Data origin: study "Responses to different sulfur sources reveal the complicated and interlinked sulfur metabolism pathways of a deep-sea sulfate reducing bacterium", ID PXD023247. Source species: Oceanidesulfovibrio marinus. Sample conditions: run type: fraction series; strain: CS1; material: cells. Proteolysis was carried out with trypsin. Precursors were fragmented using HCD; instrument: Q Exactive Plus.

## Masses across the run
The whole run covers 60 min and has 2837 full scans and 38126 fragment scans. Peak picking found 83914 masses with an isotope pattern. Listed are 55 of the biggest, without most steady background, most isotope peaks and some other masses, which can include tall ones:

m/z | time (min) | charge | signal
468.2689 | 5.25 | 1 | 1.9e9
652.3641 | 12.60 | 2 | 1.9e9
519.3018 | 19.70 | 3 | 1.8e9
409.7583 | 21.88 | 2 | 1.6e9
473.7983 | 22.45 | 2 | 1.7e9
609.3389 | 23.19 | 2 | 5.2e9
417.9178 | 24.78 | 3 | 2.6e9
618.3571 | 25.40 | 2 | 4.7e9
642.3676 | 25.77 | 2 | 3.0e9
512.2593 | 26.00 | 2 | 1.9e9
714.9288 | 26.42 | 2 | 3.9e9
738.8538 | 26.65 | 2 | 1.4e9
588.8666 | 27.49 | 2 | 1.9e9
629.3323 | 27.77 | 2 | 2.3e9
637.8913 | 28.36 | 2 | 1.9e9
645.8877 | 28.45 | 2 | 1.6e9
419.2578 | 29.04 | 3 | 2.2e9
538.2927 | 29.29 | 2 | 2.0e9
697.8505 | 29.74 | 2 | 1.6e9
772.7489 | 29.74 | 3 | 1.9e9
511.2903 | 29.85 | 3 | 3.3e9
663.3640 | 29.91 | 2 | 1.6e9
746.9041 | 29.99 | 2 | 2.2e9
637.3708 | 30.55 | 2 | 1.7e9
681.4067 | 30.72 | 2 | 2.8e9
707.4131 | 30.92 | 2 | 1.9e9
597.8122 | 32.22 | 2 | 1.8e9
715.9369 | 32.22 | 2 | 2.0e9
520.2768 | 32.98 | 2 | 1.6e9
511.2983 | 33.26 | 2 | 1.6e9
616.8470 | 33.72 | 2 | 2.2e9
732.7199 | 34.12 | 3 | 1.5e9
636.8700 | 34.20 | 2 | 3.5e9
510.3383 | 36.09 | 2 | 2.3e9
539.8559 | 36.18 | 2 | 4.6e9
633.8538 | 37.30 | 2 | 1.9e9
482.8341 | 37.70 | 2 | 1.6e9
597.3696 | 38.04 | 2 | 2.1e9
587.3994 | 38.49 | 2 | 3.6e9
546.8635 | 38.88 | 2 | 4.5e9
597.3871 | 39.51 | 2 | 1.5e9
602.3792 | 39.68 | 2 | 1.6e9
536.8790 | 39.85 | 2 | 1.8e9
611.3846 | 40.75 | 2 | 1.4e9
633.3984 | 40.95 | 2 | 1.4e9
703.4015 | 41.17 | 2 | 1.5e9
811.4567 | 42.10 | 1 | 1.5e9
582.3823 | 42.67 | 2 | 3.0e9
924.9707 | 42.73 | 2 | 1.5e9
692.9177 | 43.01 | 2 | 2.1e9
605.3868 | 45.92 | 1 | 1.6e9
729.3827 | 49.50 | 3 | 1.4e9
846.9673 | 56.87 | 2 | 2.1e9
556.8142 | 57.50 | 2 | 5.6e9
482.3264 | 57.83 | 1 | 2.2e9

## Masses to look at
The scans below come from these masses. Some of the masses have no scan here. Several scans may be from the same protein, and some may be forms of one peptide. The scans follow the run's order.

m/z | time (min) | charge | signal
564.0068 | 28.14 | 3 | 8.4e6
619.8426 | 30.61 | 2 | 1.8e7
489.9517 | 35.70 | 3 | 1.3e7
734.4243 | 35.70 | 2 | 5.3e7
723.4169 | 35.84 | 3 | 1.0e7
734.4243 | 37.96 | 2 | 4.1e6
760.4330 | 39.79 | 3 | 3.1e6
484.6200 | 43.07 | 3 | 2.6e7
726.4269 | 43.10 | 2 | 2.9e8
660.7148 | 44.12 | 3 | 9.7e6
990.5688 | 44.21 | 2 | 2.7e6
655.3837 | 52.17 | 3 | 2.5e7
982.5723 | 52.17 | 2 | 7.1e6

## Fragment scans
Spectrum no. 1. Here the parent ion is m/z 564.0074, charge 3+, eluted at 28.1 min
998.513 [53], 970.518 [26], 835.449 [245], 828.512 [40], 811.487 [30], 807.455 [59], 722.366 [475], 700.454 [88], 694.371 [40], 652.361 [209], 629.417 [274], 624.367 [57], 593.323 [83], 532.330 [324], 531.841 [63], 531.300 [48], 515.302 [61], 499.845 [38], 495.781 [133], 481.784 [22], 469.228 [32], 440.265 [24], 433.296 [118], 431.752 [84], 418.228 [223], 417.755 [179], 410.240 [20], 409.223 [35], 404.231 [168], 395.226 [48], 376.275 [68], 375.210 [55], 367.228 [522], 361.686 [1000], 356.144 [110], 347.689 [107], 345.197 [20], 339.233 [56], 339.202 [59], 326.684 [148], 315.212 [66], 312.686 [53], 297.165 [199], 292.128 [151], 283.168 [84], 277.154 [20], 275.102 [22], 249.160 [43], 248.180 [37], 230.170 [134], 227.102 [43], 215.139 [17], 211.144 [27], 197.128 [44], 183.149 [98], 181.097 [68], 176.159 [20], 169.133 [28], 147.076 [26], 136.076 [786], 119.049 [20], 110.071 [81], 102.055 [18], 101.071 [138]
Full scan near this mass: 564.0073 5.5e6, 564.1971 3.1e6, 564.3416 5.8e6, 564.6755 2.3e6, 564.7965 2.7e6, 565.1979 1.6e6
Peptide call: (+229.16)-DLGHPIQAPVGK(+229.16) 0.99
From: ATP synthase subunit beta (atpD, A0A6P1ZNR4)
Annotated peaks: imm(Q) at 101.071; imm(H) at 110.071; cleaved tag at 230.170; y4(2+) at 315.212; b4(2+) at 326.684; int(PIQ) at 339.202; b1 at 345.197; b5(2+) at 375.210; y1 at 376.275; int(PIQA) at 410.240; b6(2+) at 431.752; y2 at 433.296; b2-H2O at 440.265; b7(2+) at 495.781; b3 at 515.302; b8(2+) at 531.300; a4 at 624.367; y4 at 629.417; b4 at 652.361; y5 at 700.454; y6-NH3 at 811.487; y6 at 828.512

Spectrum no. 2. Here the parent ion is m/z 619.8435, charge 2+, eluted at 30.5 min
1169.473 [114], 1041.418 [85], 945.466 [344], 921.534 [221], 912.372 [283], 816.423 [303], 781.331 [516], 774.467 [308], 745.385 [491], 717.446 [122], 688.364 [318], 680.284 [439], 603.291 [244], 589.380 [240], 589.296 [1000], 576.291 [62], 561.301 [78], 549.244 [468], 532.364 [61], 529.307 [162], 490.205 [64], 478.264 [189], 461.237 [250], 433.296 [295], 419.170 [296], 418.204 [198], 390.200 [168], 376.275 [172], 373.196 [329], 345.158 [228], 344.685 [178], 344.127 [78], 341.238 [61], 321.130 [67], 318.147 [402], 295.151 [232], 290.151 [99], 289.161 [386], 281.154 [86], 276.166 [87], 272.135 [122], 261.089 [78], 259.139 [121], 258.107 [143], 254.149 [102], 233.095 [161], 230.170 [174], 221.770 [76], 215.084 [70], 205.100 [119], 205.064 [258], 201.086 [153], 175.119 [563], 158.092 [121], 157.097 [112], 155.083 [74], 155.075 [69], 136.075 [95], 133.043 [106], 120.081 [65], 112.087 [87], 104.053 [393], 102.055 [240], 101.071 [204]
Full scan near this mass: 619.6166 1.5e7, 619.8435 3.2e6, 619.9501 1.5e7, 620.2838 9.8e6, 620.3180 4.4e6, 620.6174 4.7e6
Peptide call: M(+15.99)GLFGGAGVGK(+229.16) 0.99
From: ATP synthase subunit beta (atpD, A0A6P1ZNR4)
Annotated peaks: imm(M) at 104.053; imm(F) at 120.081; b2 at 205.064; cleaved tag at 230.170; b3-CH4SO at 254.149; a3 at 290.151; b3 at 318.147; y1 at 376.275; y2 at 433.296; y3 at 532.364; y4 at 589.380; y6 at 717.446; y7 at 774.467; y8 at 921.534

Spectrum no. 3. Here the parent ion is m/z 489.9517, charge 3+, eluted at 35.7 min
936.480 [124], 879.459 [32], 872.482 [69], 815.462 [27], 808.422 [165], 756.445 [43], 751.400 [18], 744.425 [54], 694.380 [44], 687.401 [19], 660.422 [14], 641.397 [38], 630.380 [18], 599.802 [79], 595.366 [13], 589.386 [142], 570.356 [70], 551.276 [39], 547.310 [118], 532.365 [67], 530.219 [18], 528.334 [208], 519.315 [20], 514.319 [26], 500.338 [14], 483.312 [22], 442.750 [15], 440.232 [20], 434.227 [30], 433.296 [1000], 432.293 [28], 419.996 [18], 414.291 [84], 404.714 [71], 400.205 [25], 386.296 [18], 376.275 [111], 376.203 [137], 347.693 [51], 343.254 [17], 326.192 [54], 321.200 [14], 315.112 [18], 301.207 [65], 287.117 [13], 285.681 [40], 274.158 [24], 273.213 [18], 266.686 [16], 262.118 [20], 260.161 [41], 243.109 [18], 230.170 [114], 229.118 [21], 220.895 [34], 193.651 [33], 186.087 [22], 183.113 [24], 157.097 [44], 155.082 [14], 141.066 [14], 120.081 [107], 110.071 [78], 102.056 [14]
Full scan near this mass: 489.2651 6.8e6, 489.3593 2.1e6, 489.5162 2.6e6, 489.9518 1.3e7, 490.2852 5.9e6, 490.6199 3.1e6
Against scan 2, this peptide measures about 229.16 Da heavier. Recurring here: scan 2's y1, y2, y3 and y4. Moved by the same mass: that scan's b2 to 434.227, b3 to 547.310.
Peptide call: (+229.16)-M(+15.99)GLFGGAGVGK(+229.16) 0.99
From: ATP synthase subunit beta (atpD, A0A6P1ZNR4)
Annotated peaks: imm(F) at 120.081; int(GV) at 157.097; int(GGA) at 186.087; cleaved tag at 230.170; int(GGAG) at 243.109; int(FGG) at 262.118; y3(2+) at 266.686; y1 at 376.275; y2 at 433.296; b2 at 434.227; b3-CH4SO at 483.312; a3 at 519.315; y3 at 532.365; b3 at 547.310; y4 at 589.386; b4-CH4SO at 630.380; y5 at 660.422; b5-CH4SO at 687.401; b4 at 694.380; b6-CH4SO at 744.425; b5 at 751.400; b6 at 808.422; b7-CH4SO at 815.462; b8-CH4SO at 872.482; b7 at 879.459; b8 at 936.480
Probable co-eluting peptide: (+229.16)-AINLDPGC(+57.02)GWAHGK(+229.16)/4 at m/z 489.27, with b2 at 414.291; b3 at 528.334; y3 at 570.356; y4 at 641.397; b5 at 756.445

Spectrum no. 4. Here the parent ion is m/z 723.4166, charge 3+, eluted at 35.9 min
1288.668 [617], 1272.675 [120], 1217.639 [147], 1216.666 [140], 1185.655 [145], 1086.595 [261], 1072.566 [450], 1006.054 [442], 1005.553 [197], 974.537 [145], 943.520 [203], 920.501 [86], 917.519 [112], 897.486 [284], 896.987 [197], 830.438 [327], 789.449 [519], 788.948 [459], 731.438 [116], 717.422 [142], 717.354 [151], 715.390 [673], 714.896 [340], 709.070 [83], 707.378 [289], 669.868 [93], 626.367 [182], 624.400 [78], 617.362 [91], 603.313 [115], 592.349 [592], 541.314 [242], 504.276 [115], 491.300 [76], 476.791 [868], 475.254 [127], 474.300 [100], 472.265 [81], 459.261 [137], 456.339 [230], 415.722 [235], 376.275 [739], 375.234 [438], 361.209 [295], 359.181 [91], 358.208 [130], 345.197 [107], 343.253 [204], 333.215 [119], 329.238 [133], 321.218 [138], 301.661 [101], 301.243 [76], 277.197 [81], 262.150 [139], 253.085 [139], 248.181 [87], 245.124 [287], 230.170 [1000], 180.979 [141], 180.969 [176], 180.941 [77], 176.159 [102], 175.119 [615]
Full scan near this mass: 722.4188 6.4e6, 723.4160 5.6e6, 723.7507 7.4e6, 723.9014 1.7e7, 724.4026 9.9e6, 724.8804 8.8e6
Peptide call: (+229.16)-VVGRPVDELGPIDTDK(+229.16) 0.99
From: ATP synthase subunit beta (atpD, A0A6P1ZNR4)
Annotated peaks: cleaved tag at 230.170; a1 at 301.243; b4(2+) at 321.218; b1 at 329.238; y1 at 376.275; y6(2+) at 459.261; b7(2+) at 476.791; y2 at 491.300; b8(2+) at 541.314; y3 at 592.349; b10-H2O(2+) at 617.362; b4-NH3 at 624.400; b10(2+) at 626.367; y4 at 707.378; precursor-H2O(3+) at 717.422; b12(2+) at 731.438; b13(2+) at 788.948; b13(2+) iso1 at 789.449; b15(2+) at 896.987; b15(2+) iso1 at 897.486; y6 at 917.519; y15(2+) at 920.501; y7 at 974.537; y9 at 1216.666

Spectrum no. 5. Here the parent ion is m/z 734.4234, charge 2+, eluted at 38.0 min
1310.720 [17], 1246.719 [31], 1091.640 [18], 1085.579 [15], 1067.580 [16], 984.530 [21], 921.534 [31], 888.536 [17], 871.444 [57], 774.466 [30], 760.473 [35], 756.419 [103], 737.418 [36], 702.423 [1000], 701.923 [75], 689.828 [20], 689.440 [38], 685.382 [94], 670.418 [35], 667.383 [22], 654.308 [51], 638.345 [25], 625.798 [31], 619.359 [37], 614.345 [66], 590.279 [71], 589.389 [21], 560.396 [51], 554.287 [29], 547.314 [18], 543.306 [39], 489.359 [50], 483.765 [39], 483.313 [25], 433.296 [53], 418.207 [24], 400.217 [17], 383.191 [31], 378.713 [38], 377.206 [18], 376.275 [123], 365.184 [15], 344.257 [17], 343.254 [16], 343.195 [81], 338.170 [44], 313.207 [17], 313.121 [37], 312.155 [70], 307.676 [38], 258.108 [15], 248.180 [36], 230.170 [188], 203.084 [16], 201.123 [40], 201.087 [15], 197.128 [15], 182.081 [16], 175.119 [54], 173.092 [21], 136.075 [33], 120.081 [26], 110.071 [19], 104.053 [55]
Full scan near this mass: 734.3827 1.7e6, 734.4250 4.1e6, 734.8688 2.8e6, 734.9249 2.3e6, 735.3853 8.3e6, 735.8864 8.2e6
The same neutral mass as scan 3, in a different charge state, but 2 min later. Recurring here: that scan's b3, y1, y2 and y4.
Peptide call: (+229.16)-M(+15.99)GLFGGAGVGK(+229.16) 0.90
From: ATP synthase subunit beta (atpD, A0A6P1ZNR4)
Annotated peaks: imm(M) at 104.053; imm(F) at 120.081; cleaved tag at 230.170; y1 at 376.275; b1 at 377.206; y2 at 433.296; b3-CH4SO at 483.313; b3 at 547.314; y4 at 589.389; precursor-CH4SO(2+) at 702.423; y7 at 774.466; y8 at 921.534; y10 at 1091.640

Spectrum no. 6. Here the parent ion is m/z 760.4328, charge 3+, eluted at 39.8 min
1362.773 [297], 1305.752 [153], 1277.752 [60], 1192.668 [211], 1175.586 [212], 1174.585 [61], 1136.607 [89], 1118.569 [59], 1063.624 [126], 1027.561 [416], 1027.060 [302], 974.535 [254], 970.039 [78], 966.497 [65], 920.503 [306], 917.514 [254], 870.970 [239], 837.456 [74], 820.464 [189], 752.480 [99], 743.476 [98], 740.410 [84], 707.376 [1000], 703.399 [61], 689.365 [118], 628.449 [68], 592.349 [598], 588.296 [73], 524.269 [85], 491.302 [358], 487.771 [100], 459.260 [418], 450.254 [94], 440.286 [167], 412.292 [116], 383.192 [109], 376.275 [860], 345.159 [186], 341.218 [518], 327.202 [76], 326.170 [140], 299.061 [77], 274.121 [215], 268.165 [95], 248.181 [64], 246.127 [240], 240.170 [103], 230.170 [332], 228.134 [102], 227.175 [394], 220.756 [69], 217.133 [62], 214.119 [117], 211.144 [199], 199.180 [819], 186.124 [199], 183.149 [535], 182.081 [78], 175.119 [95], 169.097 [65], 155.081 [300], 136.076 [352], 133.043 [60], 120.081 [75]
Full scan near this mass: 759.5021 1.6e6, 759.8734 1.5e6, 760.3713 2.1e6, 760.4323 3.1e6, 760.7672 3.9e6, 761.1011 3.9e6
Against scan 4, this peptide measures about 111.05 Da heavier. Recurring here: that scan's y1, y2, y3, y4, y6, y6(2+), y7 and y15(2+). Moved by the same mass: that scan's b1 to 440.286 (b4 here).
Peptide call: IINVVGRPVDELGPIDTDK(+229.16) 0.99
From: ATP synthase subunit beta (atpD, A0A6P1ZNR4)
Annotated peaks: int(GP) at 155.081; int(PI-CO) at 183.149; int(NV-CO) at 186.124; a2 at 199.180; int(PI) at 211.144; int(NV) at 214.119; b2 at 227.175; int(IN) at 228.134; cleaved tag at 230.170; int(LGP) at 268.165; int(PID) at 326.170; int(INV) at 327.202; b3 at 341.218; y1 at 376.275; int(GPID) at 383.192; a4 at 412.292; b4 at 440.286; y6-H2O(2+) at 450.254; y6(2+) at 459.260; y7(2+) at 487.771; y2 at 491.302; y3 at 592.349; y4-H2O at 689.365; y4 at 707.376; b7 at 752.480; y5 at 820.464; y14(2+) at 870.970; y6 at 917.514; y15(2+) at 920.503; y16(2+) at 970.039; y7 at 974.535; y17(2+) at 1027.060; y17(2+) iso1 at 1027.561; b10 at 1063.624; b11 at 1192.668; a12 at 1277.752; b12 at 1305.752; b13 at 1362.773

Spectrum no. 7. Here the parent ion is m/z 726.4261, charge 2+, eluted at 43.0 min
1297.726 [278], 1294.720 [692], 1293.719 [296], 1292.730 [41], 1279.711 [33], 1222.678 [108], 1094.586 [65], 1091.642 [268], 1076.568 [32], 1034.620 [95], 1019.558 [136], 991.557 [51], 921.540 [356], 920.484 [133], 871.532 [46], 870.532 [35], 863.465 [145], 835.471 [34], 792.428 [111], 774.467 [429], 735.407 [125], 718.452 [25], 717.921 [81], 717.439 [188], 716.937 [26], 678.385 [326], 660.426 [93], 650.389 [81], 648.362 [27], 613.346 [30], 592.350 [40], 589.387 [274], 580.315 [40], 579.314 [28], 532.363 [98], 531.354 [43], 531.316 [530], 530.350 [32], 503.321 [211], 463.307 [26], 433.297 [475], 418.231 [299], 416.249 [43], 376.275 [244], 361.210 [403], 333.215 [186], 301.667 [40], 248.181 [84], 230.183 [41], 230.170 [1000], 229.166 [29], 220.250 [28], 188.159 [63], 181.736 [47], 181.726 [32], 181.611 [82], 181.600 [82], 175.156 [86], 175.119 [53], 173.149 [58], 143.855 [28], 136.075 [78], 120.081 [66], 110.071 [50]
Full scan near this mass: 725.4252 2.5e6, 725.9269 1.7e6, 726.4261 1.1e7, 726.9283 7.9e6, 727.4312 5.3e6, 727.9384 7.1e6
Compared with scan 5, the neutral mass is about 15.99 Da lighter. Recurring here: scan 5's y1, y2, y4, y7, y8 and y10. Shifted by that mass: scan 5's b1 to 361.210, b3 to 531.316.
Peptide call: (+229.16)-MGLFGGAGVGK(+229.16) 0.99
From: ATP synthase subunit beta (atpD, A0A6P1ZNR4)
Annotated peaks: imm(F) at 120.081; cleaved tag at 230.170; a1 at 333.215; b1 at 361.210; y1 at 376.275; b2 at 418.231; y2 at 433.297; a3 at 503.321; b3 at 531.316; y3 at 532.363; y4 at 589.387; a4 at 650.389; y5 at 660.426; b4 at 678.385; y6 at 717.439; b5 at 735.407; y7 at 774.467; b6 at 792.428; a7 at 835.471; b7 at 863.465; b8 at 920.484; y8 at 921.540; a9 at 991.557; b9 at 1019.558; y9 at 1034.620; b10 at 1076.568; y10 at 1091.642

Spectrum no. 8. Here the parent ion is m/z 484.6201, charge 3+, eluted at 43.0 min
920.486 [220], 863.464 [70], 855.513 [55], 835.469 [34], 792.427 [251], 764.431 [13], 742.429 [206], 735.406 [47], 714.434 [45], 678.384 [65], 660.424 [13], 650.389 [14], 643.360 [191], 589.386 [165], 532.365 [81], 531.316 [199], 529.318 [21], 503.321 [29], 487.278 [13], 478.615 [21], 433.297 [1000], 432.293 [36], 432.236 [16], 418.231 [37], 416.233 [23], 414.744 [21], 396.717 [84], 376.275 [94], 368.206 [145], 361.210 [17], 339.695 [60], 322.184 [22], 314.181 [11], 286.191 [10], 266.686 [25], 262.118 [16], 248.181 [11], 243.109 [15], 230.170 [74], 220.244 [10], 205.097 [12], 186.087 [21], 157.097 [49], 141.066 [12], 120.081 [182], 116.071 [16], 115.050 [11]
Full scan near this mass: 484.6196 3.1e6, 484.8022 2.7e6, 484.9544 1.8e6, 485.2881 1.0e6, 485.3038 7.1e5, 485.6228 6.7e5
Same neutral mass as scan 7, in a different charge state and at about the same time. The peaks in common include that scan's b6, b7, b8, y1, y2, y3, y4 and y5.
Peptide call: (+229.16)-MGLFGGAGVGK(+229.16) 0.99
From: ATP synthase subunit beta (atpD, A0A6P1ZNR4)
Annotated peaks: int(GG) at 115.050; imm(F) at 120.081; int(GV) at 157.097; int(GGA) at 186.087; int(FG) at 205.097; cleaved tag at 230.170; int(GGAG) at 243.109; int(FGG) at 262.118; y3(2+) at 266.686; b1 at 361.210; y1 at 376.275; b2 at 418.231; y2 at 433.297; precursor-H2O(3+) at 478.615; a3 at 503.321; b3 at 531.316; y3 at 532.365; y4 at 589.386; a4 at 650.389; y5 at 660.424; b4 at 678.384; b5 at 735.406; a6 at 764.431; b6 at 792.427; a7 at 835.469; b7 at 863.464; b8 at 920.486

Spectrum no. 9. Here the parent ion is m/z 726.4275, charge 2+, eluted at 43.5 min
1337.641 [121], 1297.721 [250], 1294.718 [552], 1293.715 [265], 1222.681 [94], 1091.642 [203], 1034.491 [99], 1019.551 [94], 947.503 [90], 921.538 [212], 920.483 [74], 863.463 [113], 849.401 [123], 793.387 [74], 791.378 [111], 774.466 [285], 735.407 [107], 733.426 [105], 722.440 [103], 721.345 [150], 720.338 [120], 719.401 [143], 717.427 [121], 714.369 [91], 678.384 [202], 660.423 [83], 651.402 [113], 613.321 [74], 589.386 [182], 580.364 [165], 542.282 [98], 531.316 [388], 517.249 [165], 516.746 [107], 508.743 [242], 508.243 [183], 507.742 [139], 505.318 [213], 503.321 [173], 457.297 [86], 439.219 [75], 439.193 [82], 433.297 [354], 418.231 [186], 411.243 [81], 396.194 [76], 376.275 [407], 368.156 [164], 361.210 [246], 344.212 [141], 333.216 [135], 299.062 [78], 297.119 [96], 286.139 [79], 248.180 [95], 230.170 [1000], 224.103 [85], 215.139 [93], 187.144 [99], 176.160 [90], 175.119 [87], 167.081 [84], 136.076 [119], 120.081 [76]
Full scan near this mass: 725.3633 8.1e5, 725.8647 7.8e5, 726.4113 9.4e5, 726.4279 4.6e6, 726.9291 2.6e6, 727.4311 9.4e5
The same neutral mass as scan 8, in a different charge state and at about the same time. Recurring here: scan 8's b4, b5, b7, b8, y1, y2, y4 and y5.
Peptide call: (+229.16)-MGLFGGAGVGK(+229.16) 0.99
From: ATP synthase subunit beta (atpD, A0A6P1ZNR4)
Annotated peaks: imm(F) at 120.081; cleaved tag at 230.170; a1 at 333.216; b1 at 361.210; y1 at 376.275; b2 at 418.231; y2 at 433.297; a3 at 503.321; b3 at 531.316; y4 at 589.386; y5 at 660.423; b4 at 678.384; precursor-H2O(2+) at 717.427; b5 at 735.407; y7 at 774.466; b7 at 863.463; b8 at 920.483; y8 at 921.538; b9 at 1019.551; y10 at 1091.642

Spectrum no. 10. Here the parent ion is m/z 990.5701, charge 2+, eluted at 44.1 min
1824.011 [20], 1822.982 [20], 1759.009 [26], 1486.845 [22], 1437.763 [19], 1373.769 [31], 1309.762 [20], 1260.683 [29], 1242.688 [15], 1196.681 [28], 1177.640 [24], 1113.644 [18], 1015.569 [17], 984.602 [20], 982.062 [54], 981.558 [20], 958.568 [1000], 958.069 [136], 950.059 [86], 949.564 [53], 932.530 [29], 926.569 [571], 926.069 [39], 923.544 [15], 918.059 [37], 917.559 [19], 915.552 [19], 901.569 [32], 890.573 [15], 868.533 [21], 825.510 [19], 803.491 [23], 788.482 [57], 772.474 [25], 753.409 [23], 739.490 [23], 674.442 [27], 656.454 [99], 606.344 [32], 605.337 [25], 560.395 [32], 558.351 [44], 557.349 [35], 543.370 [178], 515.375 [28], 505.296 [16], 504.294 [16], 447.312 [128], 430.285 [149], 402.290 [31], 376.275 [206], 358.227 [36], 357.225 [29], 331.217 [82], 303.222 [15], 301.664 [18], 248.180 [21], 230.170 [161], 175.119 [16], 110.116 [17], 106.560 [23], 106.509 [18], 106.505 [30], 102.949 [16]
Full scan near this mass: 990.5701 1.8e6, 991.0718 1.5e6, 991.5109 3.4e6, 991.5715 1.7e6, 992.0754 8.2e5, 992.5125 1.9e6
Peptide call: (+229.16)-TVILM(+15.99)EM(+15.99)INNIAK(+229.16) 0.99
From: ATP synthase subunit beta (atpD, A0A6P1ZNR4)
Annotated peaks: cleaved tag at 230.170; a1 at 303.222; b1 at 331.217; y1 at 376.275; a2 at 402.290; b2 at 430.285; y2 at 447.312; a3 at 515.375; b3 at 543.370; y3 at 560.395; b4 at 656.454; y4 at 674.442; b5-CH4SO at 739.490; y5 at 788.482; b5 at 803.491; b6-CH4SO at 868.533; y6 at 901.569; b6 at 932.530; precursor-CH4SO(2+) at 958.568; precursor-H2O(2+) at 981.558; y7-CH4SO at 984.602; b7-CH4SO at 1015.569; y8-CH4SO at 1113.644; y8 at 1177.640; b9-CH4SO at 1242.688; y9-CH4SO at 1260.683; y10-CH4SO at 1373.769; y10 at 1437.763; y11-CH4SO at 1486.845

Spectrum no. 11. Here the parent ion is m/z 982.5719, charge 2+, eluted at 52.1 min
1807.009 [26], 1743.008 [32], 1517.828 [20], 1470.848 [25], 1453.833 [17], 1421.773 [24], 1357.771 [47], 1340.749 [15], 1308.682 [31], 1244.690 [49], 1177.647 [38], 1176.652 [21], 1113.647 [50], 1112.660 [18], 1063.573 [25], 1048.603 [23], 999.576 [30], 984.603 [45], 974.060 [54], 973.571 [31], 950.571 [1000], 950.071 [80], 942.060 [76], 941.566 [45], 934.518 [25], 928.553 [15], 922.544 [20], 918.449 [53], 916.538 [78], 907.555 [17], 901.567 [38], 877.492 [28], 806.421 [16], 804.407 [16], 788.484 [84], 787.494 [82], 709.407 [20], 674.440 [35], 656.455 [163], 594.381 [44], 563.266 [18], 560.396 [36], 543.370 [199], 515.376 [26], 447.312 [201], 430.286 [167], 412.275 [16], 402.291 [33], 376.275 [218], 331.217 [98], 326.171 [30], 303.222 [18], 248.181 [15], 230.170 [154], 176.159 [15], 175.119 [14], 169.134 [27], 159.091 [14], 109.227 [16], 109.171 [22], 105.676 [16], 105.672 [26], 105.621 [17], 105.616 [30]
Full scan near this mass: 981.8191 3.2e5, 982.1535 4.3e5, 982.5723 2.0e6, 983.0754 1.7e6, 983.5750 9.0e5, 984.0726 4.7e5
Compared with scan 10, this peptide measures about 16.00 Da lighter. The peaks in common include scan 10's b4, y1, y2, y3, y4, y5, y6 and y8. Shifted by that mass: scan 10's b5 to 787.494, b6 to 916.538, y10 to 1421.773.
Peptide call: (+229.16)-TVILMEM(+15.99)INNIAK(+229.16) 0.99
From: ATP synthase subunit beta (atpD, A0A6P1ZNR4)
Annotated peaks: cleaved tag at 230.170; a1 at 303.222; b1 at 331.217; y1 at 376.275; a2 at 402.291; b2-H2O at 412.275; b2 at 430.286; y2 at 447.312; a3 at 515.376; b3 at 543.370; y3 at 560.396; b4 at 656.455; y4 at 674.440; b5 at 787.494; y5 at 788.484; y6 at 901.567; b6 at 916.538; precursor-CH4SO(2+) at 950.571; precursor-H2O(2+) at 973.571; precursor-NH3(2+) at 974.060; y7-CH4SO at 984.603; b7-CH4SO at 999.576; y7 at 1048.603; b7 at 1063.573; b8-CH4SO at 1112.660; y8-CH4SO at 1113.647; b8 at 1176.652; y8 at 1177.647; y9-CH4SO at 1244.690; y9 at 1308.682; b10-CH4SO at 1340.749; y10-CH4SO at 1357.771; y10 at 1421.773; b11-CH4SO at 1453.833; y11-CH4SO at 1470.848; b11 at 1517.828
Probable co-eluting peptide: (+229.16)-GYDLQNPVEENIFDM(+15.99)GPADFAK(+229.16)/3 at m/z 982.16, with y3 at 594.381; y4 at 709.407; b5 at 806.421; y6 at 877.492; y7 at 934.518

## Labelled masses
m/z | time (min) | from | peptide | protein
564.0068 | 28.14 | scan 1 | (+229.16)-DLGHPIQAPVGK(+229.16) | atpD
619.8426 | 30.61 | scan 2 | M(+15.99)GLFGGAGVGK(+229.16) | atpD
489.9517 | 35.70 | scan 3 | (+229.16)-M(+15.99)GLFGGAGVGK(+229.16) | atpD
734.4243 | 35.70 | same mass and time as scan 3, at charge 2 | (+229.16)-M(+15.99)GLFGGAGVGK(+229.16) | atpD
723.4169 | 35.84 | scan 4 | (+229.16)-VVGRPVDELGPIDTDK(+229.16) | atpD
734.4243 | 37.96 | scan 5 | (+229.16)-M(+15.99)GLFGGAGVGK(+229.16) | atpD
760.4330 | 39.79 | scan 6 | IINVVGRPVDELGPIDTDK(+229.16) | atpD
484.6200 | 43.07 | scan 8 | (+229.16)-MGLFGGAGVGK(+229.16) | atpD
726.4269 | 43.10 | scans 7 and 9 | (+229.16)-MGLFGGAGVGK(+229.16) | atpD
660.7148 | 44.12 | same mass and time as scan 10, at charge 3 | (+229.16)-TVILM(+15.99)EM(+15.99)INNIAK(+229.16) | atpD
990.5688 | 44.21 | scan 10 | (+229.16)-TVILM(+15.99)EM(+15.99)INNIAK(+229.16) | atpD
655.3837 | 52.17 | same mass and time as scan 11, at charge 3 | (+229.16)-TVILMEM(+15.99)INNIAK(+229.16) | atpD
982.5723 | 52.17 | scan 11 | (+229.16)-TVILMEM(+15.99)INNIAK(+229.16) | atpD

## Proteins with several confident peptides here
- Scans 1, 2, 3, 4, 5, 6, 7, 8, 9, 10 and 11: 5 peptides of ATP synthase subunit beta (atpD, A0A6P1ZNR4). These scans cover residues 77-88, 94-112 and 152-175 of its 471 residues.